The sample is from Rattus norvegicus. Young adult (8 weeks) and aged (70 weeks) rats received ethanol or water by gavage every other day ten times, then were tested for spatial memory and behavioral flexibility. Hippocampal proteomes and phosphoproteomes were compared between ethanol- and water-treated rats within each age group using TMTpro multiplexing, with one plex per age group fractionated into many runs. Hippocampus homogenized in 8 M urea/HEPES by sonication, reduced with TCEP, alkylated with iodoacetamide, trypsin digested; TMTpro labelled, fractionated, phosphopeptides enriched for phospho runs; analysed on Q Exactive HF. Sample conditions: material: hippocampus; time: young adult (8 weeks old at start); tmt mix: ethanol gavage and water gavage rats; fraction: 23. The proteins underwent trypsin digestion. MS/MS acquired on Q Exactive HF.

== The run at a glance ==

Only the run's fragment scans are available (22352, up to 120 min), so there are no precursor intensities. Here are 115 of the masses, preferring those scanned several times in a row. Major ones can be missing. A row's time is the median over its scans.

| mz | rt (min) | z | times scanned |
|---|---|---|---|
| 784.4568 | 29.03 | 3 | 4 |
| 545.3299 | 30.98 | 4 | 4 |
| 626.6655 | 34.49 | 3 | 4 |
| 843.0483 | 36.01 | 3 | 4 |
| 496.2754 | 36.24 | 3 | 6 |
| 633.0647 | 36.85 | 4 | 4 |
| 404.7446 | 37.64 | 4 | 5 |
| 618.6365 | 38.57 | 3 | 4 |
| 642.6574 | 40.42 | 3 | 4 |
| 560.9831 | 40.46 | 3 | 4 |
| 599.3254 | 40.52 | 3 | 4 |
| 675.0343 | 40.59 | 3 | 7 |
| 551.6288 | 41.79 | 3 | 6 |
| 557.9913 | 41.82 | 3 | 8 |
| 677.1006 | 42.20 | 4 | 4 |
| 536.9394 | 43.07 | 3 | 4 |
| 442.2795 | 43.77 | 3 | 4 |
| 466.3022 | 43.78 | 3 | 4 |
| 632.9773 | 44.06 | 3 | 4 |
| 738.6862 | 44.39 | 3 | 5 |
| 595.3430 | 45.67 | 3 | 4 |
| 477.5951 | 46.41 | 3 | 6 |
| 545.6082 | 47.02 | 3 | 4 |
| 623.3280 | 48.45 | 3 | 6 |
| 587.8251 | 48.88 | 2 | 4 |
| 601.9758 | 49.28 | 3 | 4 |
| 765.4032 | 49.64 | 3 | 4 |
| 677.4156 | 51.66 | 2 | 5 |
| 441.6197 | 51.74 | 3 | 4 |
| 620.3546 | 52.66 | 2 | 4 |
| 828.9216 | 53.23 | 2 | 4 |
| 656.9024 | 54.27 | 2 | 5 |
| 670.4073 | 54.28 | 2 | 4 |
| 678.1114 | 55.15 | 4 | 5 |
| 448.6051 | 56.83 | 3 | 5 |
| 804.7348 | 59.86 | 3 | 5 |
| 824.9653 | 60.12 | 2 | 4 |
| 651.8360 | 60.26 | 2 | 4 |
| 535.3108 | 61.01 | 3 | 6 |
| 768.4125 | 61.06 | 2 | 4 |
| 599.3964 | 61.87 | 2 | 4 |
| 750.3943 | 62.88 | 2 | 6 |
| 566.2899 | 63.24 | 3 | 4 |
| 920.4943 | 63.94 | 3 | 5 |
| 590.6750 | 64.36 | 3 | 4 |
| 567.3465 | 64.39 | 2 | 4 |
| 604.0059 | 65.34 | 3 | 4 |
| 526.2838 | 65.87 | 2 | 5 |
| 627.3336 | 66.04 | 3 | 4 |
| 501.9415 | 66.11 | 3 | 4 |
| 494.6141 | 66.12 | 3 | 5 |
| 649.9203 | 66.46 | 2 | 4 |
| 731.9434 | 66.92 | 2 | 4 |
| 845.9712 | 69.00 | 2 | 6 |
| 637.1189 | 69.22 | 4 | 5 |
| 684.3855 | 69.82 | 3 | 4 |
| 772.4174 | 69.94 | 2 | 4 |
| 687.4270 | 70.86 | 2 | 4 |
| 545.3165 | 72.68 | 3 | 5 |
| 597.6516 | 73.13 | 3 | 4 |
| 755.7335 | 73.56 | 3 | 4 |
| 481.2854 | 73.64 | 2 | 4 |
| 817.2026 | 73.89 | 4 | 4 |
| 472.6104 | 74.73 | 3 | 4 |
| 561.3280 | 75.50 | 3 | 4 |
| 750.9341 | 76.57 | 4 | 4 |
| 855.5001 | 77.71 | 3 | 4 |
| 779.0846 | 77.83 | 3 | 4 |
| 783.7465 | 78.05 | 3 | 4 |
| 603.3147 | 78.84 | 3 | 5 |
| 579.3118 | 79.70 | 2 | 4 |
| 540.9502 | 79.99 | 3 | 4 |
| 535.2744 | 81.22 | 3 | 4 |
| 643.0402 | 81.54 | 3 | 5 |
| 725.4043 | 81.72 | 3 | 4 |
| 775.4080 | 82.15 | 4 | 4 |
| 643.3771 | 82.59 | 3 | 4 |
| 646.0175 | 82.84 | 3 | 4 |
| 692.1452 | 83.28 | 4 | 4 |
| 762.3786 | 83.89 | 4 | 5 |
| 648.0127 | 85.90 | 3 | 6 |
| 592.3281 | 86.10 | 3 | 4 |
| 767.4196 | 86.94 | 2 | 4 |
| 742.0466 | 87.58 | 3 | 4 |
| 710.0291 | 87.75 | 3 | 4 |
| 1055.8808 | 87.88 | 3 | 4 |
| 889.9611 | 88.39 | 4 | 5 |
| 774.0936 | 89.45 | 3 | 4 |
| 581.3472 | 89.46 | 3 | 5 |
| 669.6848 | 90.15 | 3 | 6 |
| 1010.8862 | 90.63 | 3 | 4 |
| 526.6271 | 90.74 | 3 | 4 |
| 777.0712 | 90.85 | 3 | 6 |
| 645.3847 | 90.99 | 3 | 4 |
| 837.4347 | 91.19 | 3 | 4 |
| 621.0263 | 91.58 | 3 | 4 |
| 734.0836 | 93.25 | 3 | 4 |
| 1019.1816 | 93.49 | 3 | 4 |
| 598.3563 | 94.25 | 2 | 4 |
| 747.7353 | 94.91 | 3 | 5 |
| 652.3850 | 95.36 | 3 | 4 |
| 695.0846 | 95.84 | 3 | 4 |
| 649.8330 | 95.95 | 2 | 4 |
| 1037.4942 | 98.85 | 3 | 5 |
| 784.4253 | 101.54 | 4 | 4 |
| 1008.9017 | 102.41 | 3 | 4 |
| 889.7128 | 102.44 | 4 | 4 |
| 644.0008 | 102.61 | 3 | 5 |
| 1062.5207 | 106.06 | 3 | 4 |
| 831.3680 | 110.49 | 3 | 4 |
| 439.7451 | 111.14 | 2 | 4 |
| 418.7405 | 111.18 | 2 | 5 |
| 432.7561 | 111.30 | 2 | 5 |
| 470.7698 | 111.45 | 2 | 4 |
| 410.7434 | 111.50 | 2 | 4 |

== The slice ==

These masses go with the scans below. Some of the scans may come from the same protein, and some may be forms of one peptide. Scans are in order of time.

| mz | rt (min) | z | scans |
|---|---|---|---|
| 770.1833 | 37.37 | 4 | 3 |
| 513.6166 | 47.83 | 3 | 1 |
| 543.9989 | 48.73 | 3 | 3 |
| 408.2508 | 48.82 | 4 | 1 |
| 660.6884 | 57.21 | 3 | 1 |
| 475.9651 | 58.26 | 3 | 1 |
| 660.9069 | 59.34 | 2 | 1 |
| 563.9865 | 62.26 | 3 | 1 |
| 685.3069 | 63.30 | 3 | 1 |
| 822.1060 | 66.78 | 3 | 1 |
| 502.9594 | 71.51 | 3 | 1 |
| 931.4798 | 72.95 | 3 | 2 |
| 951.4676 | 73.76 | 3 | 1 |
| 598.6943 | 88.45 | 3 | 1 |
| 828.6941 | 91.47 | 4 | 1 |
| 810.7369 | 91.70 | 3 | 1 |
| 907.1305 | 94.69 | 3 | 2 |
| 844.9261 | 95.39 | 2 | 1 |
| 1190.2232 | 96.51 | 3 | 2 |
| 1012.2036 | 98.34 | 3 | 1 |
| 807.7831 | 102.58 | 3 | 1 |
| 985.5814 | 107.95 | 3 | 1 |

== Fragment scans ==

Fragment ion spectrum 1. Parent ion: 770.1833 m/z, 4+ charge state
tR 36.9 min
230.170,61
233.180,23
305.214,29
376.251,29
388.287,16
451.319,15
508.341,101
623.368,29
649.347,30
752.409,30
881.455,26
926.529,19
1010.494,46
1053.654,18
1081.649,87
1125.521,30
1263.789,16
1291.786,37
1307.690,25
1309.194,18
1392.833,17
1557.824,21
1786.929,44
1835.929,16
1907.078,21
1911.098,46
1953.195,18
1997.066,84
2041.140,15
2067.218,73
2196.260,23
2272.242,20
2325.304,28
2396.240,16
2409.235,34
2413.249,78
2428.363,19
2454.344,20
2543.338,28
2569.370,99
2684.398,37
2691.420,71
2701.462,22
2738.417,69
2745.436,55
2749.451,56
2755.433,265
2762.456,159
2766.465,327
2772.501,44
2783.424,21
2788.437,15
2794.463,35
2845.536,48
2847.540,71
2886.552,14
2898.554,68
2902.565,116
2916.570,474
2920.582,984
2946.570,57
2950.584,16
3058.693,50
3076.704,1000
What each peak is: {"y1 +K[TMTpro]": 451.319, "y2 +G": 508.341, "y3 +D": 623.368, "y4 +E": 752.409, "y5 +E": 881.455, "y6 +E": 1010.494, "y7 +D": 1125.521, "y8 +K[TMTpro]": 1557.824, "y10 +TQ": 1786.929, "y12 +PI": 1997.066, "b1 +[TMTpro]-A": 376.251, "b4 +SGE": 649.347, "b5 +K[TMTpro]": 1081.649, "b7 +PI": 1291.786, "b8 +T": 1392.833, "b10 +QK[TMTpro]": 1953.195, "a5": 1053.654, "a7": 1263.789, "cleaved tag": 305.214}
Peptide call: [TMTpro]-ASGEK[TMTpro]PITQK[TMTpro]DEEEDGK[TMTpro]
Probability correct: 90%
Source protein: Solute carrier family 12 member 2 (Slc12a2, E9PTX9)

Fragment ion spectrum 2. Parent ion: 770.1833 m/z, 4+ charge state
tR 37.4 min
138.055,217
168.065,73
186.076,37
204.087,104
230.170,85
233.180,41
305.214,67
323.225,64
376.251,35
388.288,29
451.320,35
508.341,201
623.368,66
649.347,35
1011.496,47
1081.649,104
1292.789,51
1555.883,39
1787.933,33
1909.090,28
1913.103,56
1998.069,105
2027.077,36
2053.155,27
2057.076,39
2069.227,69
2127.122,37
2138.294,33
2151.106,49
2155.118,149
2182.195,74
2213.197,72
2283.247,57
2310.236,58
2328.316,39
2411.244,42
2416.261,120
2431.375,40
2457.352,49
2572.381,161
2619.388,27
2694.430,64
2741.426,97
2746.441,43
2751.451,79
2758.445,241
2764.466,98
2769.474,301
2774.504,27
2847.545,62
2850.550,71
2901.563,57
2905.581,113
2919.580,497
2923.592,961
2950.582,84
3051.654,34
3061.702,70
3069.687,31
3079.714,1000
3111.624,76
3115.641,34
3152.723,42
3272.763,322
Same precursor as scan 1. Recurring here: scan 1's b1, b4, b5, y1, y2 and y3.
What each peak is: {"y1 +K[TMTpro]": 451.320, "y2 +G": 508.341, "y3 +D": 623.368, "b1 +[TMTpro]-A": 376.251, "b4 +SGE": 649.347, "b5 +K[TMTpro]": 1081.649, "cleaved tag": 305.214}
Peptide call: [TMTpro]-ASGEK[TMTpro]PITQK[TMTpro]DEEEDGK[TMTpro]
Probability correct: 90%
Source protein: Solute carrier family 12 member 2 (Slc12a2, E9PTX9)

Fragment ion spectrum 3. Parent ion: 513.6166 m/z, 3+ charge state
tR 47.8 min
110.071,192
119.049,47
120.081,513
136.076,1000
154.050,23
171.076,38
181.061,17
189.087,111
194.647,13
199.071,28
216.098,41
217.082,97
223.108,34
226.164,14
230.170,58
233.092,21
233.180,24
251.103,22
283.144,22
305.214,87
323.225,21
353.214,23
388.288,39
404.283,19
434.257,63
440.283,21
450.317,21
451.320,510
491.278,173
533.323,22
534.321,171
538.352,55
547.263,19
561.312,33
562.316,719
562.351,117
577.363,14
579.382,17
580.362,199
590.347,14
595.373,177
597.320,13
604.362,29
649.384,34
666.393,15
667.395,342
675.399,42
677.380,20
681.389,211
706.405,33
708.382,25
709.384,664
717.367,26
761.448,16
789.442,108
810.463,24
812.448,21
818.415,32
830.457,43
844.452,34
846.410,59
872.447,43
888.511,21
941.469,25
What each peak is: {"y1 +K[TMTpro]": 451.320, "y1²⁺": 226.164, "y2 +E": 580.362, "y3 +S": 667.395, "y4 +Y": 830.457, "b1 +[TMTpro]-E": 434.257, "b2 +G": 491.278, "b3 +A": 562.316, "b4 +F": 709.384, "b5 +Y": 872.447, "y2-H2O": 562.351, "y3-H2O": 649.384, "y4-H2O": 812.448, "b6-H2O": 941.469, "a3": 534.321, "a4": 681.389, "a5": 844.452, "int. SE-CO": 189.087, "int. SE-H2O": 199.071, "int. SE": 217.082, "int. YS-CO": 223.108, "int. YS-H2O": 233.092, "int. YS": 251.103, "imm. F": 120.081, "imm. Y": 136.076, "cleaved tag": 305.214}
Peptide call: [TMTpro]-EGAFYSEK[TMTpro]
Probability correct: 99%
Source protein: Acid sphingomyelinase-like phosphodiesterase (Smpdl3b, Q4V7D9)

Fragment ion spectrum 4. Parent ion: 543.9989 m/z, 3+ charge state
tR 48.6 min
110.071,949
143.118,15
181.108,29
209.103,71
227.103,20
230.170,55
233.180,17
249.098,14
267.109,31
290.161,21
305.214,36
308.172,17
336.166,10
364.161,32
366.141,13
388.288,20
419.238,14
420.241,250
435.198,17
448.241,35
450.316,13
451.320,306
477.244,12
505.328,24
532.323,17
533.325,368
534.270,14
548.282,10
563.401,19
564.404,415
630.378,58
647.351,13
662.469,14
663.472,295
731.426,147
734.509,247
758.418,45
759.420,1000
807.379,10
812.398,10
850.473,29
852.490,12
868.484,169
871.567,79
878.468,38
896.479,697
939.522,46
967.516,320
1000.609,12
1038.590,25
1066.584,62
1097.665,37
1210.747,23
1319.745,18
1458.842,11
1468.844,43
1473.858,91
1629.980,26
What each peak is: {"y1 +K[TMTpro]": 451.320, "y2 +L": 564.404, "y3 +V": 663.472, "y4 +A": 734.509, "y5 +H": 871.567, "y6 +E": 1000.609, "y7 +P": 1097.665, "y8 +L": 1210.747, "b1 +[TMTpro]-D": 420.241, "b2 +L": 533.325, "b3 +P": 630.378, "b4 +E": 759.420, "b5 +H": 896.479, "b6 +A": 967.516, "b7 +V": 1066.584, "b5-H2O": 878.468, "a2": 505.328, "a4": 731.426, "a5": 868.484, "a6": 939.522, "a7": 1038.590, "precursor": 1629.980, "int. HA-CO": 181.108, "int. HA": 209.103, "int. PE": 227.103, "int. EH-H2O": 249.098, "int. EH": 267.109, "int. HAV": 308.172, "int. PEH": 364.161, "int. PEHA": 435.198, "int. LPEH": 477.244, "int. PEHAV": 534.270, "int. PEHAVL": 647.351, "imm. H": 110.071, "cleaved tag": 305.214}
Peptide call: [TMTpro]-DLPEHAVLK[TMTpro]
Probability correct: 99%
Source protein: Heterogeneous nuclear ribonucleoprotein U (Hnrnpu, Q6IMY8)

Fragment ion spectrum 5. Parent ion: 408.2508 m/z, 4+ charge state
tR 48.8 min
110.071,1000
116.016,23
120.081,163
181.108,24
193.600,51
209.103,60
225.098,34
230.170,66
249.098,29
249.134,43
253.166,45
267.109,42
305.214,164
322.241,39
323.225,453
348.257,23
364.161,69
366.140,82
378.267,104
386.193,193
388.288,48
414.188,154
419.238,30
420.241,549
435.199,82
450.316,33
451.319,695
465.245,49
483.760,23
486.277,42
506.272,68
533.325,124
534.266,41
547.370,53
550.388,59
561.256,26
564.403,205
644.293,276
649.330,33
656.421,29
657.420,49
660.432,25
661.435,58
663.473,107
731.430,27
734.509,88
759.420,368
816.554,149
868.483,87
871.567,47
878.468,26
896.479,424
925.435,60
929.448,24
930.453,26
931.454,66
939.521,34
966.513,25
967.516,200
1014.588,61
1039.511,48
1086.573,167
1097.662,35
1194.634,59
Same neutral mass as scan 4, in a different charge state and at about the same time. The peaks in common include that scan's b5, b6, y1, y2, y3, y4, y5 and y7.
What each peak is: {"y1 +K[TMTpro]": 451.319, "y2 +L": 564.403, "y3 +V": 663.473, "y4 +A": 734.509, "y5 +H": 871.567, "y7 +PE": 1097.662, "b1 +[TMTpro]-D": 420.241, "b2 +L": 533.325, "b4 +PE": 759.420, "b5 +H": 896.479, "b6 +A": 967.516, "b5-H2O": 878.468, "a4": 731.430, "a5": 868.483, "a6": 939.521, "int. HA-CO": 181.108, "int. HA": 209.103, "int. EH-H2O": 249.098, "int. EH": 267.109, "int. PEH": 364.161, "int. PEHA": 435.199, "int. PEHAV": 534.266, "imm. H": 110.071, "cleaved tag": 305.214}
Peptide call: [TMTpro]-DLPEHAVLK[TMTpro]
Probability correct: 99%
Source protein: Heterogeneous nuclear ribonucleoprotein U (Hnrnpu, Q6IMY8)

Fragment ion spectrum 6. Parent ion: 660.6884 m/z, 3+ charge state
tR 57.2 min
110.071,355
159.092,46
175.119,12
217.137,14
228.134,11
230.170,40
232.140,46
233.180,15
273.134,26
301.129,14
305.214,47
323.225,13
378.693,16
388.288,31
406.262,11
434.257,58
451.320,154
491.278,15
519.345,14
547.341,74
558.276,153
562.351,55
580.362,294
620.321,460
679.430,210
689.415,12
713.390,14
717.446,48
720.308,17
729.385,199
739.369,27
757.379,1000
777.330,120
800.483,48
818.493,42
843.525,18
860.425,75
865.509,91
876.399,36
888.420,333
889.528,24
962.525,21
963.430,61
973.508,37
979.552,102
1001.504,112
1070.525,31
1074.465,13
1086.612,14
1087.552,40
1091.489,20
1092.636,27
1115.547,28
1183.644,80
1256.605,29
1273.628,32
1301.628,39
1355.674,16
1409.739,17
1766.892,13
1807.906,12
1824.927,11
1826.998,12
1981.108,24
What each peak is: {"y1 +K[TMTpro]": 451.320, "y2 +E": 580.362, "y3 +V": 679.430, "y4 +W": 865.509, "y5 +N": 979.552, "y6 +I": 1092.636, "b1 +[TMTpro]-E": 434.257, "b2 +G": 491.278, "b3 +E": 620.321, "b4 +H": 757.379, "b5 +M": 888.420, "b6 +I": 1001.504, "b7 +N": 1115.547, "b7²⁺": 558.276, "b8 +W": 1301.628, "y2-H2O": 562.351, "y5-NH3": 962.525, "b4-H2O": 739.369, "a1": 406.262, "a4": 729.385, "a5": 860.425, "a6": 973.508, "a7": 1087.552, "a8": 1273.628, "int. IN": 228.134, "int. NW-CO": 273.134, "int. NW": 301.129, "imm. H": 110.071, "imm. W": 159.092, "cleaved tag": 305.214}
Peptide call: [TMTpro]-EGEHMINWVEK[TMTpro]
Probability correct: 99%
Source protein: ATP synthase peripheral stalk subunit b, mitochondrial (Atp5pb, P19511)
Apparently also in the isolation window: [TMTpro]-EILGTAQSVGC[Carbamidomethyl]NVDGR (3+), giving y1 175.119, y2 232.140, b2 547.341, b4 717.446, y6 720.308, y7 777.330, b5 818.493, y8 876.399, b6 889.528, y9 963.430, y10 1091.489

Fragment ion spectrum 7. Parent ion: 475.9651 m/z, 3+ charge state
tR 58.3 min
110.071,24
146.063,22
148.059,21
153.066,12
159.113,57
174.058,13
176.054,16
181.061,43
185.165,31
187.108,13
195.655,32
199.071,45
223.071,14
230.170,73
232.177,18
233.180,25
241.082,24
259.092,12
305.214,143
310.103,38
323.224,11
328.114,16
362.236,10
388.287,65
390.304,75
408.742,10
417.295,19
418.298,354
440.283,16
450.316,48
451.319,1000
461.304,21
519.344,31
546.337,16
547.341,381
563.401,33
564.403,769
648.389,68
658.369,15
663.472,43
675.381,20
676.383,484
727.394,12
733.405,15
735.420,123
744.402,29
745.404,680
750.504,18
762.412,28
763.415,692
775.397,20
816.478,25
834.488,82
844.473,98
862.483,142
What each peak is: {"y1 +K[TMTpro]": 451.319, "y2 +I": 564.403, "y3 +V": 663.472, "y4 +S": 750.504, "b1 +[TMTpro]-I": 418.298, "b2 +E": 547.341, "b3 +E": 676.383, "b4 +S": 763.415, "b5 +V": 862.483, "b3-H2O": 658.369, "b4-H2O": 745.404, "b5-H2O": 844.473, "a1": 390.304, "a2": 519.344, "a3": 648.389, "a4": 735.420, "a5": 834.488, "int. SV-CO": 159.113, "int. SV": 187.108, "int. EE-H2O": 241.082, "int. EE": 259.092, "cleaved tag": 305.214}
Peptide call: [TMTpro]-IEESVIK[TMTpro]
Probability correct: 99%
Source protein: XK-related protein 4 (Xkr4, Q5GH59)

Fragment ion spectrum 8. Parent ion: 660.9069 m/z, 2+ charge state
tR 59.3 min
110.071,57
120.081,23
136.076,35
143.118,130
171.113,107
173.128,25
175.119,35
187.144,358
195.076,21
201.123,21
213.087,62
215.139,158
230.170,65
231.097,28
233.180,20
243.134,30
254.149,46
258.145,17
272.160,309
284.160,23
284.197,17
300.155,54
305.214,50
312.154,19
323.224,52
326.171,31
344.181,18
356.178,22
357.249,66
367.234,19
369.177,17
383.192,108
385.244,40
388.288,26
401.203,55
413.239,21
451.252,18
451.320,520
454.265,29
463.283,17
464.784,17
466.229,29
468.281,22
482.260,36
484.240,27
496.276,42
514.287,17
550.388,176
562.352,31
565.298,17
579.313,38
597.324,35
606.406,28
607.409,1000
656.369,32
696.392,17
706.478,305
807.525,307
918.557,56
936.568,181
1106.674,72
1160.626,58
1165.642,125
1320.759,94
What each peak is: {"y1 +K[TMTpro]": 451.320, "y2 +V": 550.388, "y3 +G": 607.409, "y4 +V": 706.478, "y5 +T": 807.525, "y6 +E": 936.568, "y8 +GL": 1106.674, "b2 +TI": 215.139, "b3 +G": 272.160, "b4 +L": 385.244, "b5 +E": 514.287, "y6-H2O": 918.557, "b3-H2O": 254.149, "b4-H2O": 367.234, "b5-H2O": 496.276, "b6-H2O": 597.324, "b7-H2O": 696.392, "a2": 187.144, "a4": 357.249, "int. IG-CO": 143.118, "int. IG": 171.113, "int. TV-CO": 173.128, "int. TV": 201.123, "int. ET-H2O": 213.087, "int. ET": 231.097, "int. LE": 243.134, "int. TVG": 258.145, "int. IGL": 284.197, "int. GLE": 300.155, "int. LET-H2O": 326.171, "int. LET": 344.181, "int. GLET": 401.203, "int. IGLE": 413.239, "cleaved tag": 305.214}
Peptide call: TIGLETVGVK[TMTpro]
Probability correct: 99%
Source protein: Thioredoxin reductase 1, cytoplasmic (Txnrd1, O89049)

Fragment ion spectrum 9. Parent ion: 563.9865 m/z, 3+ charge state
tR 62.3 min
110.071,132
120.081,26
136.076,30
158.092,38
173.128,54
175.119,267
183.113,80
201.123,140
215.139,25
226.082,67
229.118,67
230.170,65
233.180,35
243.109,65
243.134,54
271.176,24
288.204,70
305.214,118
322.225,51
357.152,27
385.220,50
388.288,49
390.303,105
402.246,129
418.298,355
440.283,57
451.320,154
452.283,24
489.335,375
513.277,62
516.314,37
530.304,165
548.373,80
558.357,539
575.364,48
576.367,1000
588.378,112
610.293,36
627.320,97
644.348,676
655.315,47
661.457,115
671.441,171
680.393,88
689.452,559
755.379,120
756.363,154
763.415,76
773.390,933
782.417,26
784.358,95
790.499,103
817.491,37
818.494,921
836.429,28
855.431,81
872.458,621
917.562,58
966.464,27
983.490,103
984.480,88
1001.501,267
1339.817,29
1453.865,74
What each peak is: {"y1 +R": 175.119, "y2 +L": 288.204, "y3 +N": 402.246, "y4 +Q": 530.304, "y5 +N": 644.348, "y6 +E": 773.390, "y7 +V": 872.458, "y8 +E": 1001.501, "b1 +[TMTpro]-I": 418.298, "b2 +A": 489.335, "b3 +S": 576.367, "b4 +L": 689.452, "b5 +E": 818.494, "b6 +V": 917.562, "y1-NH3": 158.092, "y2-NH3": 271.176, "y3-NH3": 385.220, "y4-NH3": 513.277, "y5-NH3": 627.320, "y6-H2O": 755.379, "y6-NH3": 756.363, "y7-NH3": 855.431, "y8-H2O": 983.490, "y8-NH3": 984.480, "b3-H2O": 558.357, "b4-H2O": 671.441, "a1": 390.303, "a3": 548.373, "a4": 661.457, "a5": 790.499, "int. SL-CO": 173.128, "int. SL-H2O": 183.113, "int. SL": 201.123, "int. LE-CO": 215.139, "int. EV": 229.118, "int. NQ": 243.109, "int. LE": 243.134, "int. NQN": 357.152, "cleaved tag": 305.214}
Peptide call: [TMTpro]-IASLEVENQNLR
Probability correct: 99%
Source protein: Elongation factor 1-delta (Eef1d, Q68FR9)

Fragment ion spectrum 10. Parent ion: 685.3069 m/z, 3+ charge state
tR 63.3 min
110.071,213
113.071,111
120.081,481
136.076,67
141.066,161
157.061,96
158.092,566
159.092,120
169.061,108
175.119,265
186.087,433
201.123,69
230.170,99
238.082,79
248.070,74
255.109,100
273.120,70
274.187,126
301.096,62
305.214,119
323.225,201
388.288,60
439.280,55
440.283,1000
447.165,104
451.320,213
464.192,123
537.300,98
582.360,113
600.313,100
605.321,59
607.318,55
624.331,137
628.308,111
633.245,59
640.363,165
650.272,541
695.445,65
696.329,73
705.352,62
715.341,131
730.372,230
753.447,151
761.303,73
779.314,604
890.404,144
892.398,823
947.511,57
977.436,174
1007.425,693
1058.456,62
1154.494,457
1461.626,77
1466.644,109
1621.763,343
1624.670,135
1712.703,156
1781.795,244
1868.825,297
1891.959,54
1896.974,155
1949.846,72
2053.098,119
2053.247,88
What each peak is: {"y1 +R": 175.119, "y3 +C[Carbamidomethyl]E": 464.192, "y4 +W": 650.272, "y5 +E": 779.314, "y6 +I": 892.398, "y7 +D": 1007.425, "y8 +F": 1154.494, "y1-NH3": 158.092, "y3-NH3": 447.165, "y4-NH3": 633.245, "y5-H2O": 761.303, "int. SC[Carbamidomethyl]": 248.070, "imm. F": 120.081, "imm. Y": 136.076, "imm. W": 159.092, "cleaved tag": 305.214}
Peptide call: [TMTpro]-NASC[Carbamidomethyl]YFDIEWC[Carbamidomethyl]ER
Probability correct: 99%
Source protein: Fascin (Fscn1, P85845)

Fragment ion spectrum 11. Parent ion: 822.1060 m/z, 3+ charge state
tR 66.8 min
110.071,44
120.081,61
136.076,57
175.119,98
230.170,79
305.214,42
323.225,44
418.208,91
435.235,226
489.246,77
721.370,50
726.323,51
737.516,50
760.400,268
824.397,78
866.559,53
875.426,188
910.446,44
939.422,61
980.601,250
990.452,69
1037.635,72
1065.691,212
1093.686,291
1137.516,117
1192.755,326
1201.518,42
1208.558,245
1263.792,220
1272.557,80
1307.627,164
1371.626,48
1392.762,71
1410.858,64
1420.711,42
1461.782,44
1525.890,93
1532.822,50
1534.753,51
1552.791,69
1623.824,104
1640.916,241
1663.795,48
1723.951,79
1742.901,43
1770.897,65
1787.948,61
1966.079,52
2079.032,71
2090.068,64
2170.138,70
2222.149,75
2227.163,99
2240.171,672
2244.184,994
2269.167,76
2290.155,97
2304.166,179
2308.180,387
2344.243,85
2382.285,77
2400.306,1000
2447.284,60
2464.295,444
What each peak is: {"y1 +R": 175.119, "y3 +PY": 435.235, "y6 +M[Oxidation]IE": 824.397, "y7 +D": 939.422, "y9 +FD": 1201.518, "y10 +A": 1272.557, "y11 +V": 1371.626, "b1 +[TMTpro]-K[TMTpro]": 737.516, "b2 +E": 866.559, "b3 +N": 980.601, "b4 +I": 1093.686, "b5 +V": 1192.755, "b6 +A": 1263.792, "b7 +F": 1410.858, "b8 +D": 1525.890, "b9 +D": 1640.916, "b10 +M[Oxidation]": 1787.948, "y3-NH3": 418.208, "y6-CH4SO": 760.400, "y7-CH4SO": 875.426, "y8-CH4SO": 990.452, "y9-CH4SO": 1137.516, "y10-CH4SO": 1208.558, "y11-CH4SO": 1307.627, "y12-CH4SO": 1420.711, "y13-CH4SO": 1534.753, "y14-CH4SO": 1663.795, "b10-CH4SO": 1723.951, "b12-CH4SO": 1966.079, "a4": 1065.691, "precursor": 2464.295, "imm. F": 120.081, "imm. Y": 136.076, "cleaved tag": 305.214}
Peptide call: [TMTpro]-K[TMTpro]ENIVAFDDM[Oxidation]IEPYR
Probability correct: 99%
Source protein: Solute carrier family 12 member 2 (Slc12a2, E9PTX9)

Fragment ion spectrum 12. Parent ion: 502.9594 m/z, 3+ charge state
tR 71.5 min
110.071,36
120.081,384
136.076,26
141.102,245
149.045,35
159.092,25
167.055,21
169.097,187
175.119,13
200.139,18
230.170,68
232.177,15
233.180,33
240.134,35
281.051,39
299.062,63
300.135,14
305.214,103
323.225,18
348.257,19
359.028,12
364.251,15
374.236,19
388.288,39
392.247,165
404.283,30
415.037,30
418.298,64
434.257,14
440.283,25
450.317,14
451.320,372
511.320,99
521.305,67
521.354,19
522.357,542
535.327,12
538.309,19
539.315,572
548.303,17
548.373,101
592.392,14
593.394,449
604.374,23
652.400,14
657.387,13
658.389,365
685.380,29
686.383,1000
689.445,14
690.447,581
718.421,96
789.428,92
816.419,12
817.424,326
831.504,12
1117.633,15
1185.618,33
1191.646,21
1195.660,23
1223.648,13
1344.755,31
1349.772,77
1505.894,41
What each peak is: {"y1 +K[TMTpro]": 451.320, "y2 +A": 522.357, "y3 +A": 593.394, "y4 +P": 690.447, "b1 +[TMTpro]-S": 392.247, "b2 +F": 539.315, "b3 +F": 686.383, "b4 +M": 817.424, "b2-H2O": 521.305, "a1": 364.251, "a2": 511.320, "a3": 658.389, "a4": 789.428, "int. PA-CO": 141.102, "int. PA": 169.097, "int. PAA": 240.134, "int. MPA": 300.135, "imm. F": 120.081, "cleaved tag": 305.214}
Peptide call: [TMTpro]-SFFMPAAK[TMTpro]
Probability correct: 99%
Source protein: Ubiquitin-like modifier-activating enzyme 1 (Uba1, Q5U300)

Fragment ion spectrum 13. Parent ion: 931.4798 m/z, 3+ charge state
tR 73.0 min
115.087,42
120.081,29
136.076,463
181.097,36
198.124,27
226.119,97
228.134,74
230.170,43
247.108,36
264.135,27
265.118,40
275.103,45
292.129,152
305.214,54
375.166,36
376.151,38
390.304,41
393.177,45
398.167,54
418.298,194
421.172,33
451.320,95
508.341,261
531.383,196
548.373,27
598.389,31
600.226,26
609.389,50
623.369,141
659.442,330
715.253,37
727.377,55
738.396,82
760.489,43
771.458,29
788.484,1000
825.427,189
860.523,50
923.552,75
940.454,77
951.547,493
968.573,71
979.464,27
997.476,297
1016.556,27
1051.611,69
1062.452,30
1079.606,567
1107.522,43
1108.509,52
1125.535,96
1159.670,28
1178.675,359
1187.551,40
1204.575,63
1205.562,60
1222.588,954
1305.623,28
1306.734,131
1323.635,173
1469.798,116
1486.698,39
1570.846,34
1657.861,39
What each peak is: {"y1 +K[TMTpro]": 451.320, "y2 +G": 508.341, "y3 +D": 623.369, "y4 +D": 738.396, "y5 +S": 825.427, "y6 +D": 940.454, "y7 +G": 997.476, "y8 +Q": 1125.535, "y9 +P": 1222.588, "y10 +T": 1323.635, "y11 +Y": 1486.698, "b1 +[TMTpro]-I": 418.298, "b2 +L": 531.383, "b3 +Q": 659.442, "b4 +E": 788.484, "b5 +Y": 951.547, "b6 +Q": 1079.606, "b7 +V": 1178.675, "b8 +Q": 1306.734, "b9 +Y": 1469.798, "b10 +T": 1570.846, "y7-H2O": 979.464, "y8-H2O": 1107.522, "y8-NH3": 1108.509, "y9-H2O": 1204.575, "y9-NH3": 1205.562, "y10-H2O": 1305.623, "b4-NH3": 771.458, "a1": 390.304, "a4": 760.489, "a5": 923.552, "a6": 1051.611, "int. PQ-CO": 198.124, "int. PQ": 226.119, "int. QV": 228.134, "int. YT-H2O": 247.108, "int. YQ-CO": 264.135, "int. YT": 265.118, "int. YQ": 292.129, "int. QYT-H2O": 375.166, "int. QYT": 393.177, "int. PQGD": 398.167, "int. QEY": 421.172, "int. PQGDSD": 600.226, "imm. Y": 136.076, "cleaved tag": 305.214}
Peptide call: [TMTpro]-ILQEYQVQYTPQGDSDDGK[TMTpro]
Probability correct: 99%
Source protein: Glutaminase kidney isoform, mitochondrial (Gls, P13264)

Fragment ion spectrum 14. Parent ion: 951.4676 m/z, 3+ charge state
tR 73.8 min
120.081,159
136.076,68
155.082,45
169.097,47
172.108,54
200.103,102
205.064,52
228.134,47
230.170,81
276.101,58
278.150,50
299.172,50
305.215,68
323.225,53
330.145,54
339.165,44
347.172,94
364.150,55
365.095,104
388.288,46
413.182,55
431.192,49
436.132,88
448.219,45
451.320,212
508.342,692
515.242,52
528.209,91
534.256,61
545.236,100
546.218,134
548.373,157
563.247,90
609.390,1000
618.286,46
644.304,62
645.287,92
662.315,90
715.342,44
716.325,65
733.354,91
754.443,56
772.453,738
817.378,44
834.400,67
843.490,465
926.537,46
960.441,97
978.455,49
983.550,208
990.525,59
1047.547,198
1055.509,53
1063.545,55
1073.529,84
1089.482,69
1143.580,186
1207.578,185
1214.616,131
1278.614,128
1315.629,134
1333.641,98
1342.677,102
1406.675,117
What each peak is: {"y1 +K[TMTpro]": 451.320, "y2 +G": 508.342, "y3 +T": 609.390, "y4 +Y": 772.453, "y5 +A": 843.490, "y6 +M[Oxidation]": 990.525, "y7 +G": 1047.547, "y8 +C[Carbamidomethyl]": 1207.578, "y9 +A": 1278.614, "y11 +GA": 1406.675, "b2 +QA": 200.103, "b3 +F": 347.172, "b4 +T": 448.219, "b5 +D": 563.247, "b6 +V": 662.315, "b7 +A": 733.354, "b8 +T": 834.400, "b10 +GS": 978.455, "b14": 1333.641, "y4-H2O": 754.443, "y7-CH4SO": 983.550, "y8-CH4SO": 1143.580, "y9-CH4SO": 1214.616, "y11-CH4SO": 1342.677, "b3-NH3": 330.145, "b4-NH3": 431.192, "b5-H2O": 545.236, "b5-NH3": 546.218, "b6-H2O": 644.304, "b6-NH3": 645.287, "b7-H2O": 715.342, "b7-NH3": 716.325, "b8-NH3": 817.378, "b10-H2O": 960.441, "b11-H2O": 1073.529, "b14-H2O": 1315.629, "a2": 172.108, "int. GM[Oxidation]": 205.064, "int. GLG": 228.134, "int. GM[Oxidation]A": 276.101, "int. LGQ": 299.172, "int. FTD": 364.150, "int. C[Carbamidomethyl]GM[Oxidation]": 365.095, "int. AC[Carbamidomethyl]GM[Oxidation]": 436.132, "imm. F": 120.081, "imm. Y": 136.076, "cleaved tag": 305.215}
Peptide call: QAFTDVATGSLGQGLGAAC[Carbamidomethyl]GM[Oxidation]AYTGK[TMTpro]
Probability correct: 99%
Source protein: Transketolase (Tkt, P50137)

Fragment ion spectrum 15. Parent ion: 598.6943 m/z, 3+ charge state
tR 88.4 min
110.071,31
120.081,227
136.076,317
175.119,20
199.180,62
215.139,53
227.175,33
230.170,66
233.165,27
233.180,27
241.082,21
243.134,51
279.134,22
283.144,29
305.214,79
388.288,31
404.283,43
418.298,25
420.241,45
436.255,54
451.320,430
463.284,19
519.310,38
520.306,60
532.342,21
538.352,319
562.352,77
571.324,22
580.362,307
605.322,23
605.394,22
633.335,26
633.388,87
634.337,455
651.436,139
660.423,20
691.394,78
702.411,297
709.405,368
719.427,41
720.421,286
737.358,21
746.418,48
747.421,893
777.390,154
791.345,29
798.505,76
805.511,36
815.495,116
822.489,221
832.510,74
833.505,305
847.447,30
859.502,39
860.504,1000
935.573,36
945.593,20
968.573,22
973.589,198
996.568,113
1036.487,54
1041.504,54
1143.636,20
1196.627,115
What each peak is: {"y1 +K[TMTpro]": 451.320, "y2 +S": 538.352, "y3 +L": 651.436, "y4 +F": 798.505, "b2 +[TMTpro]-GT": 463.284, "b3 +G": 520.306, "b4 +L": 633.388, "b5 +S": 720.421, "b6 +L": 833.505, "b7 +Y": 996.568, "b8 +F": 1143.636, "b5-H2O": 702.411, "b6-H2O": 815.495, "a4": 605.394, "a6": 805.511, "a7": 968.573, "imm. F": 120.081, "imm. Y": 136.076, "cleaved tag": 305.214}
Peptide call: [TMTpro]-GTGLSLYFLSK[TMTpro]
Probability correct: 99%
Source protein: ATP synthase peripheral stalk subunit b, mitochondrial (Atp5pb, P19511)

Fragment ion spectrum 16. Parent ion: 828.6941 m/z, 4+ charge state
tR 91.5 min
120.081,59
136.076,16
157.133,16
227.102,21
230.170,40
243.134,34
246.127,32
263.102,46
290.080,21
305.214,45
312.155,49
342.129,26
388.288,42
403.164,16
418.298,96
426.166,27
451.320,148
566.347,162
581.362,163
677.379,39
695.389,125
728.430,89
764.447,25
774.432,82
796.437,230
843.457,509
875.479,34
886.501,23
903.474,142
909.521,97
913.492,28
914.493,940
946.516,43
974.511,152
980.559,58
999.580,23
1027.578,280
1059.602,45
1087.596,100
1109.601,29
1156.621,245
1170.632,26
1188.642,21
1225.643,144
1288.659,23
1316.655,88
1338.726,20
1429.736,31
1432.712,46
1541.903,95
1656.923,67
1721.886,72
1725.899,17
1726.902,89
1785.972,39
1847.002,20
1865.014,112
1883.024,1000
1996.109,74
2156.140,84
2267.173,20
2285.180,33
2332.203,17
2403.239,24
What each peak is: {"y1 +K[TMTpro]": 451.320, "y2 +D": 566.347, "y3 +E": 695.389, "y4 +T": 796.437, "y5 +L": 909.521, "y6 +A": 980.559, "y7 +E": 1109.601, "y8 +K[TMTpro]": 1541.903, "y9 +D": 1656.923, "y10 +E": 1785.972, "y11 +P": 1883.024, "y12 +L": 1996.109, "y13 +C[Carbamidomethyl]": 2156.140, "y14 +E": 2285.180, "b1 +[TMTpro]-L": 418.298, "b2 +Y": 581.362, "b3 +F": 728.430, "b4 +D": 843.457, "b5 +A": 914.493, "b6 +L": 1027.578, "b7 +E": 1156.621, "b8 +C[Carbamidomethyl]": 1316.655, "b9 +L": 1429.736, "b14": 2332.203, "b15 +A": 2403.239, "y3-H2O": 677.379, "y11-H2O": 1865.014, "y14-H2O": 2267.173, "a5": 886.501, "a6": 999.580, "a8": 1288.659, "int. PE": 227.102, "int. LE": 243.134, "int. FD": 263.102, "int. EC[Carbamidomethyl]": 290.080, "int. PED": 342.129, "int. LEC[Carbamidomethyl]": 403.164, "int. YFD": 426.166, "int. PEDK[TMTpro]": 774.432, "int. PEDK[TMTpro]E": 903.474, "int. PEDK[TMTpro]EA": 974.511, "imm. F": 120.081, "imm. Y": 136.076, "cleaved tag": 305.214}
Peptide call: [TMTpro]-LYFDALEC[Carbamidomethyl]LPEDK[TMTpro]EALTEDK[TMTpro]
Probability correct: 99%
Source protein: Ubiquitin-like modifier-activating enzyme 1 (Uba1, Q5U300)

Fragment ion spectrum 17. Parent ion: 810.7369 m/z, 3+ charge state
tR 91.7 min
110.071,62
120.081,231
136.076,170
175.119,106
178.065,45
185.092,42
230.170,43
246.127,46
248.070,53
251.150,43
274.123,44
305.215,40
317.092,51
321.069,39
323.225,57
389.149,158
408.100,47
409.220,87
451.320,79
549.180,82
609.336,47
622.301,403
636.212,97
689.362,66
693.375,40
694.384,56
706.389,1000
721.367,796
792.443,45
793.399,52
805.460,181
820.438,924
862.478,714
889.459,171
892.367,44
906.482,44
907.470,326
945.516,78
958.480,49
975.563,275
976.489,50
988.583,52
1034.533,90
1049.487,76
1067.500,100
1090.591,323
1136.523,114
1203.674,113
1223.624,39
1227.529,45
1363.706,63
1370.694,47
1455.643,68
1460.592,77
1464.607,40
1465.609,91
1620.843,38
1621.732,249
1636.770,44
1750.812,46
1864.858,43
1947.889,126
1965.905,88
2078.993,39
What each peak is: {"y1 +R": 175.119, "y3 +SF": 409.220, "y5 +SI": 609.336, "y6 +P": 706.389, "y7 +V": 805.460, "y8 +G": 862.478, "y9 +L": 975.563, "y10 +D": 1090.591, "y11 +L": 1203.674, "y12 +C[Carbamidomethyl]": 1363.706, "b3 +[TMTpro]-SDD": 622.301, "b4 +V": 721.367, "b5 +V": 820.438, "b6 +S": 907.470, "b7 +C[Carbamidomethyl]": 1067.500, "b8 +C[Carbamidomethyl]": 1227.529, "b10 +LD": 1455.643, "y6-NH3": 689.362, "b6-H2O": 889.459, "b7-H2O": 1049.487, "a4": 693.375, "a5": 792.443, "int. PS": 185.092, "int. C[Carbamidomethyl]L-CO": 246.127, "int. SC[Carbamidomethyl]": 248.070, "int. C[Carbamidomethyl]L": 274.123, "int. C[Carbamidomethyl]C[Carbamidomethyl]": 321.069, "int. C[Carbamidomethyl]LD": 389.149, "int. SC[Carbamidomethyl]C[Carbamidomethyl]": 408.100, "int. C[Carbamidomethyl]C[Carbamidomethyl]LD": 549.180, "imm. F": 120.081, "cleaved tag": 305.215}
Peptide call: [TMTpro]-SDDVVSC[Carbamidomethyl]C[Carbamidomethyl]LDLGVPSISFR
Probability correct: 99%
Source protein: Ryanodine receptor 3 (Ryr3, A0ABK0LPH6)

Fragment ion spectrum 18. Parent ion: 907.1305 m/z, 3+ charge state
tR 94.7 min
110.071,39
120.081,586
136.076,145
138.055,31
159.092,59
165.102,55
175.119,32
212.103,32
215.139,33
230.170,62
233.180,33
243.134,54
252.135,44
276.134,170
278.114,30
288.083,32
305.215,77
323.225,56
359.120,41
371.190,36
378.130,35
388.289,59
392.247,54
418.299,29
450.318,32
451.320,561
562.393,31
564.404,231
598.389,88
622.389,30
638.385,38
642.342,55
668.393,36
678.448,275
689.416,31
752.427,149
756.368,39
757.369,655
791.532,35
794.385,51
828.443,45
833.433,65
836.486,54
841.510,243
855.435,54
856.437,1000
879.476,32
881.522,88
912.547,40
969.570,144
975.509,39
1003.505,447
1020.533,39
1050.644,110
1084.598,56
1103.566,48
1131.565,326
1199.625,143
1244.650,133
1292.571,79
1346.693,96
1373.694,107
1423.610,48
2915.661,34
What each peak is: {"y1 +K[TMTpro]": 451.320, "y2 +I": 564.404, "y3 +N": 678.448, "y4 +Y": 841.510, "y5 +A": 912.547, "y6 +G": 969.570, "y7 +D": 1084.598, "y8 +N[Deamidated]": 1199.625, "y9 +F": 1346.693, "b1 +[TMTpro]-S": 392.247, "b3 +SY": 642.342, "b4 +D": 757.369, "b5 +V": 856.437, "b6 +F": 1003.505, "b7 +Q": 1131.565, "b8 +L": 1244.650, "b9 +E": 1373.694, "a5": 828.443, "a6": 975.509, "a7": 1103.566, "int. LE-CO": 215.139, "int. LE": 243.134, "int. FQ": 276.134, "int. YN": 278.114, "int. N[Deamidated]DG": 288.083, "int. N[Deamidated]DGA": 359.120, "int. QLE": 371.190, "int. FN[Deamidated]D": 378.130, "imm. F": 120.081, "imm. Y": 136.076, "cleaved tag": 305.215}
Peptide call: [TMTpro]-SSYDVFQLEFN[Deamidated]DGAYNIK[TMTpro]
Probability correct: 99%
Source protein: Fascin (Fscn1, P85845)

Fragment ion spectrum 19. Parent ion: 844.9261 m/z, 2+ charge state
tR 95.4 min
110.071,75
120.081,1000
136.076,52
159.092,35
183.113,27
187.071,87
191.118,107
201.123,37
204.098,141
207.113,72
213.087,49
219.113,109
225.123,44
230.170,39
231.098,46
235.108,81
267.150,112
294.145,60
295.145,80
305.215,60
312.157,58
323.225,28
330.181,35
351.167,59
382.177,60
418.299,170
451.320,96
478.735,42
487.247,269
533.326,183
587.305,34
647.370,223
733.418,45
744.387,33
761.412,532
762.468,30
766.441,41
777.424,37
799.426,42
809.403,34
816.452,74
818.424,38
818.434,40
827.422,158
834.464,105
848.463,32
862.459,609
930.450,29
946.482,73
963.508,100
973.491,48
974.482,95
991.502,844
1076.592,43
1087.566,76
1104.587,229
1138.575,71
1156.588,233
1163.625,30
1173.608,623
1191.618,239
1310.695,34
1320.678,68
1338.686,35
What each peak is: {"y2 +AN": 204.098, "y3 +F": 351.167, "b1 +[TMTpro]-L": 418.299, "b2 +D": 533.326, "b3 +N": 647.370, "b4 +N": 761.412, "b5 +T": 862.459, "b6 +E": 991.502, "b7 +L": 1104.587, "b8 +S": 1191.618, "b9 +F": 1338.686, "y2-NH3": 187.071, "b4-NH3": 744.387, "b6-H2O": 973.491, "b6-NH3": 974.482, "b7-NH3": 1087.566, "b8-H2O": 1173.608, "b9-H2O": 1320.678, "a4": 733.418, "a5": 834.464, "a6": 963.508, "a7": 1076.592, "a8": 1163.625, "a9": 1310.695, "int. LS-H2O": 183.113, "int. FA-CO": 191.118, "int. LS": 201.123, "int. SF-CO": 207.113, "int. TE-H2O": 213.087, "int. FA": 219.113, "int. TE": 231.098, "int. SF": 235.108, "int. FF-CO": 267.150, "int. FF": 295.145, "int. SFF": 382.177, "imm. F": 120.081, "cleaved tag": 305.215}
Peptide call: [TMTpro]-LDNNTELSFFAN
Probability correct: 99%
Source protein: Isocitrate dehydrogenase [NADP] cytoplasmic (Idh1, P41562)

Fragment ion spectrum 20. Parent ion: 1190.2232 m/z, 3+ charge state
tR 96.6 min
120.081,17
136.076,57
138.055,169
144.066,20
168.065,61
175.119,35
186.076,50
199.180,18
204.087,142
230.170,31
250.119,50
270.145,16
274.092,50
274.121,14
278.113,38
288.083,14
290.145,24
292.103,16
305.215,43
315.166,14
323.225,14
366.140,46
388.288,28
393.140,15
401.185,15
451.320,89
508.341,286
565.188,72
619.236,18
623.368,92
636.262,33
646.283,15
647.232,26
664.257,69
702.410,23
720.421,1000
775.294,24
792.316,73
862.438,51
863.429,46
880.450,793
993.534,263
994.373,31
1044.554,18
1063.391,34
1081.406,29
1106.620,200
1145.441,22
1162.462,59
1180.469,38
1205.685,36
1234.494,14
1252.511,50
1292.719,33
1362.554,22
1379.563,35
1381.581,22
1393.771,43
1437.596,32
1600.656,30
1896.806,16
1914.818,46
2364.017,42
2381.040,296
What each peak is: {"y1 +K[TMTpro]": 451.320, "y2 +G": 508.341, "y3 +D": 623.368, "y4 +P": 720.421, "y5 +C[Carbamidomethyl]": 880.450, "y6 +I": 993.534, "y7 +L": 1106.620, "y8 +V": 1205.685, "y9 +S": 1292.719, "y10 +T": 1393.771, "b2 +NY": 278.113, "b3 +D": 393.140, "b5 +GD": 565.188, "b6 +V": 664.257, "b7 +Q": 792.316, "b9 +SD": 994.373, "b10 +S": 1081.406, "b11 +V": 1180.469, "b13 +AQ": 1379.563, "y4-H2O": 702.410, "y5-H2O": 862.438, "y5-NH3": 863.429, "b6-NH3": 647.232, "b7-NH3": 775.294, "b10-H2O": 1063.391, "b11-H2O": 1162.462, "b12-NH3": 1234.494, "b13-NH3": 1362.554, "a2": 250.119, "a6": 636.262, "int. IC[Carbamidomethyl]": 274.121, "int. DGD": 288.083, "int. VQS": 315.166, "imm. Y": 136.076, "cleaved tag": 305.215}
Peptide call: NYDGDVQSDSVAQGYGSLGMMTSVLIC[Carbamidomethyl]PDGK[TMTpro]
Probability correct: 99%
Source protein: Isocitrate dehydrogenase [NADP] cytoplasmic (Idh1, P41562)

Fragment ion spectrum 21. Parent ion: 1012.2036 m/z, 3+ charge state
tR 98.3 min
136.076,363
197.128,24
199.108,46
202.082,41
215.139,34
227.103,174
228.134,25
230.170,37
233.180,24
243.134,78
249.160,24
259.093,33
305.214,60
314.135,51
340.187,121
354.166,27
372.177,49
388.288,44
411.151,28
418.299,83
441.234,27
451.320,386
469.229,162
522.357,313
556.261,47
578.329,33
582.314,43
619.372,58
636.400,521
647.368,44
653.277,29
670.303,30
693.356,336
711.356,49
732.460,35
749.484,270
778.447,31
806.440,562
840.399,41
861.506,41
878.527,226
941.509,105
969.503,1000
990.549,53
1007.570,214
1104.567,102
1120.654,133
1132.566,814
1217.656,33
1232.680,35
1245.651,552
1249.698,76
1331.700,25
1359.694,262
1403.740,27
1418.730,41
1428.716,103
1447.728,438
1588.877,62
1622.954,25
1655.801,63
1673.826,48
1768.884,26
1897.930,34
What each peak is: {"y1 +K[TMTpro]": 451.320, "y2 +A": 522.357, "y3 +N": 636.400, "y4 +L": 749.484, "y5 +E": 878.527, "y6 +E": 1007.570, "y7 +L": 1120.654, "y8 +E": 1249.698, "y11 +PEL": 1588.877, "b1 +[TMTpro]-L": 418.299, "b2 +C[Carbamidomethyl]": 578.329, "b3 +D": 693.356, "b4 +L": 806.440, "b5 +Y": 969.503, "b6 +Y": 1132.566, "b7 +I": 1245.651, "b8 +N": 1359.694, "y3-NH3": 619.372, "y4-NH3": 732.460, "y5-NH3": 861.506, "y6-NH3": 990.549, "y8-NH3": 1232.680, "b9-H2O": 1428.716, "b11-NH3": 1655.801, "b12-NH3": 1768.884, "b13-NH3": 1897.930, "a4": 778.447, "a5": 941.509, "a6": 1104.567, "a7": 1217.656, "a8": 1331.700, "int. PE-CO": 199.108, "int. NS": 202.082, "int. EL-CO": 215.139, "int. PE": 227.103, "int. IN": 228.134, "int. EL": 243.134, "int. EE": 259.093, "int. SPE": 314.135, "int. PEL": 340.187, "int. ELE-H2O": 354.166, "int. ELE": 372.177, "int. PELE": 469.229, "int. PELEL": 582.314, "int. PELELE": 711.356, "imm. Y": 136.076, "cleaved tag": 305.214}
Peptide call: [TMTpro]-LC[Carbamidomethyl]DLYYINSPELELEELNAK[TMTpro]
Probability correct: 99%
Source protein: a variant or close relative of [Pyruvate dehydrogenase (acetyl-transferring)] kinase isozyme 1, mitochondrial (Pdk1, Q63065)

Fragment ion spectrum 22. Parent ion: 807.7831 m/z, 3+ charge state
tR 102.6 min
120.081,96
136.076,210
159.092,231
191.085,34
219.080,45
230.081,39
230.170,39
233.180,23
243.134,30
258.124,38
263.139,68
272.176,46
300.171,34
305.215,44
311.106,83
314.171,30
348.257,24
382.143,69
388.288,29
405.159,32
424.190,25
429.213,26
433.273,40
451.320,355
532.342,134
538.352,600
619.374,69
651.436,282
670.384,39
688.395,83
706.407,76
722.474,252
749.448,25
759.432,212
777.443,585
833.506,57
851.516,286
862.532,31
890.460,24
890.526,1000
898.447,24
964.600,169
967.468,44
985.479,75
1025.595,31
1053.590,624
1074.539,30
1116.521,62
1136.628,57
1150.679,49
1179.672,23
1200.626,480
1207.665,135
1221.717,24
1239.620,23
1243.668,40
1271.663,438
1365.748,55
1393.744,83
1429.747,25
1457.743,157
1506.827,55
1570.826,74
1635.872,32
What each peak is: {"y1 +K[TMTpro]": 451.320, "y2 +S": 538.352, "y3 +L": 651.436, "y4 +A": 722.474, "y5 +E": 851.516, "y6 +L": 964.600, "y7 +W": 1150.679, "y8 +A": 1221.717, "b2 +[TMTpro]-GA": 433.273, "b3 +V": 532.342, "b4 +S": 619.374, "b5 +S": 706.407, "b6 +A": 777.443, "b7 +L": 890.526, "b8 +Y": 1053.590, "b9 +M[Oxidation]": 1200.626, "b10 +A": 1271.663, "b11 +W": 1457.743, "b12 +L": 1570.826, "y5-H2O": 833.506, "b5-H2O": 688.395, "b6-H2O": 759.432, "b9-CH4SO": 1136.628, "b10-CH4SO": 1207.665, "b11-CH4SO": 1393.744, "b12-CH4SO": 1506.827, "b13-CH4SO": 1635.872, "a6": 749.448, "a7": 862.532, "a8": 1025.595, "a10": 1243.668, "a11": 1429.747, "int. M[Oxidation]A-CO": 191.085, "int. M[Oxidation]A": 219.080, "int. LE": 243.134, "int. AW": 258.124, "int. WL-CO": 272.176, "int. WL": 300.171, "int. YM[Oxidation]": 311.106, "int. LEA": 314.171, "int. YM[Oxidation]A": 382.143, "int. M[Oxidation]AW": 405.159, "int. LYM[Oxidation]": 424.190, "int. WLE": 429.213, "imm. Y": 136.076, "imm. W": 159.092, "cleaved tag": 305.215}
Peptide call: [TMTpro]-GAVSSALYM[Oxidation]AWLEALSK[TMTpro]
Probability correct: 99%
Source protein: Solute carrier family 12 member 2 (Slc12a2, E9PTX9)

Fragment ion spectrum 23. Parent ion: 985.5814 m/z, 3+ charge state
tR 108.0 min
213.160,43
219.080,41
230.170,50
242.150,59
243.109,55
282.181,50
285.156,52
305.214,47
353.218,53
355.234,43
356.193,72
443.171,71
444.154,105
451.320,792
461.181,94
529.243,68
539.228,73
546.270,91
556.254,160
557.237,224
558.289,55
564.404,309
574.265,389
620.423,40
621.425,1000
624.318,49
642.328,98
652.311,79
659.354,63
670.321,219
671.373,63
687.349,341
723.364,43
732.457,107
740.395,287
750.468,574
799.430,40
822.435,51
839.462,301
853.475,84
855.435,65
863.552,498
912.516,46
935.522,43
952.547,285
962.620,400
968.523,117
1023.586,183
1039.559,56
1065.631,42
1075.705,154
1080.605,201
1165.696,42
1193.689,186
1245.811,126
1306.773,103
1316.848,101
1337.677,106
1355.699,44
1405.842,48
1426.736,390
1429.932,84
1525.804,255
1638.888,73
What each peak is: {"y1 +K[TMTpro]": 451.320, "y2 +L": 564.404, "y3 +G": 621.425, "y4 +E": 750.468, "y5 +L": 863.552, "y6 +V": 962.620, "y7 +I": 1075.705, "y9 +GL": 1245.811, "y10 +A": 1316.848, "y11 +I": 1429.932, "b2 +SM": 219.080, "b5 +AGN": 461.181, "b6 +I": 574.265, "b7 +I": 687.349, "b9 +PA": 855.435, "b10 +I": 968.523, "b11 +A": 1039.559, "b14 +TTN": 1355.699, "b15 +A": 1426.736, "b16 +V": 1525.804, "b17 +I": 1638.888, "y4-H2O": 732.457, "b5-H2O": 443.171, "b5-NH3": 444.154, "b6-H2O": 556.254, "b6-NH3": 557.237, "b7-NH3": 670.321, "b14-H2O": 1337.677, "a6": 546.270, "a7": 659.354, "int. VI": 213.160, "int. IAG": 242.150, "int. AGN": 243.109, "int. IPA": 282.181, "int. GNI": 285.156, "int. PAIA": 353.218, "int. AVIA": 355.234, "int. AGNI": 356.193, "cleaved tag": 305.214}
Peptide call: SMAGNIIPAIATTNAVIAGLIVLEGLK[TMTpro]
Probability correct: 99%
Source protein: SUMO-activating enzyme subunit 2 (Uba2, B1WC32)

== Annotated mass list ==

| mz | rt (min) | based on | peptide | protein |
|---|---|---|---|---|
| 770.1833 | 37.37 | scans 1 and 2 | [TMTpro]-ASGEK[TMTpro]PITQK[TMTpro]DEEEDGK[TMTpro] | Slc12a2 |
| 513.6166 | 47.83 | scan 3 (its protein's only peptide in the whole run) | [TMTpro]-EGAFYSEK[TMTpro] | Smpdl3b (rests on one peptide) |
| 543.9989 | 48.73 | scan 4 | [TMTpro]-DLPEHAVLK[TMTpro] | Hnrnpu |
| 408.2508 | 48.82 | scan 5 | [TMTpro]-DLPEHAVLK[TMTpro] | Hnrnpu |
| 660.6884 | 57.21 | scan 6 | [TMTpro]-EGEHMINWVEK[TMTpro] | Atp5pb |
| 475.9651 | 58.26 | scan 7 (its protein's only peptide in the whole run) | [TMTpro]-IEESVIK[TMTpro] | Xkr4 (rests on one peptide) |
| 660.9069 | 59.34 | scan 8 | TIGLETVGVK[TMTpro] | Txnrd1 |
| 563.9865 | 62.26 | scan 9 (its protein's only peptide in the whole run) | [TMTpro]-IASLEVENQNLR | Eef1d (rests on one peptide) |
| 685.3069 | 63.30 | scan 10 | [TMTpro]-NASC[Carbamidomethyl]YFDIEWC[Carbamidomethyl]ER | Fscn1 |
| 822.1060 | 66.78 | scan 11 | [TMTpro]-K[TMTpro]ENIVAFDDM[Oxidation]IEPYR | Slc12a2 |
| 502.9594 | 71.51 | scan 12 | [TMTpro]-SFFMPAAK[TMTpro] | Uba1 |
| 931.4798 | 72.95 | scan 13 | [TMTpro]-ILQEYQVQYTPQGDSDDGK[TMTpro] | Gls |
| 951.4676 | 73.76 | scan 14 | QAFTDVATGSLGQGLGAAC[Carbamidomethyl]GM[Oxidation]AYTGK[TMTpro] | Tkt |
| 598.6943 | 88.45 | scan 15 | [TMTpro]-GTGLSLYFLSK[TMTpro] | Atp5pb |
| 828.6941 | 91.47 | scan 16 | [TMTpro]-LYFDALEC[Carbamidomethyl]LPEDK[TMTpro]EALTEDK[TMTpro] | Uba1 |
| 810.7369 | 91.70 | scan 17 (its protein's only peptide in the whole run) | [TMTpro]-SDDVVSC[Carbamidomethyl]C[Carbamidomethyl]LDLGVPSISFR | Ryr3 (rests on one peptide) |
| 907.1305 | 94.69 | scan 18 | [TMTpro]-SSYDVFQLEFN[Deamidated]DGAYNIK[TMTpro] | Fscn1 |
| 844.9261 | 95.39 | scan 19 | [TMTpro]-LDNNTELSFFAN | Idh1 |
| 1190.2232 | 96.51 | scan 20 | NYDGDVQSDSVAQGYGSLGMMTSVLIC[Carbamidomethyl]PDGK[TMTpro] | Idh1 |
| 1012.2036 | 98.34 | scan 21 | [TMTpro]-LC[Carbamidomethyl]DLYYINSPELELEELNAK[TMTpro] | a variant or close relative of Pdk1 |
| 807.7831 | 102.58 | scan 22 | [TMTpro]-GAVSSALYM[Oxidation]AWLEALSK[TMTpro] | Slc12a2 |
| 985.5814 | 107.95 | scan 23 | SMAGNIIPAIATTNAVIAGLIVLEGLK[TMTpro] | Uba2 |

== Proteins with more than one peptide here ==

- Scans 1, 2, 11 and 22: 3 peptides of Solute carrier family 12 member 2 (Slc12a2, E9PTX9). These scans cover residues 958-974, 1089-1103 and 1167-1183 of its 1203 residues.
- Scans 6 and 15: 2 peptides of ATP synthase peripheral stalk subunit b, mitochondrial (Atp5pb, P19511). These scans cover residues 80-90 and 211-221 of its 256 residues.
- Scans 10 and 18: 2 peptides of Fascin (Fscn1, P85845). These scans cover residues 331-343 and 409-426 of its 493 residues.
- Scans 12 and 16: 2 peptides of Ubiquitin-like modifier-activating enzyme 1 (Uba1, Q5U300). These scans cover residues 424-443 and 999-1006 of its 1058 residues.
- Scans 19 and 20: 2 peptides of Isocitrate dehydrogenase [NADP] cytoplasmic (Idh1, P41562). These scans cover residues 271-301 and 346-357 of its 414 residues.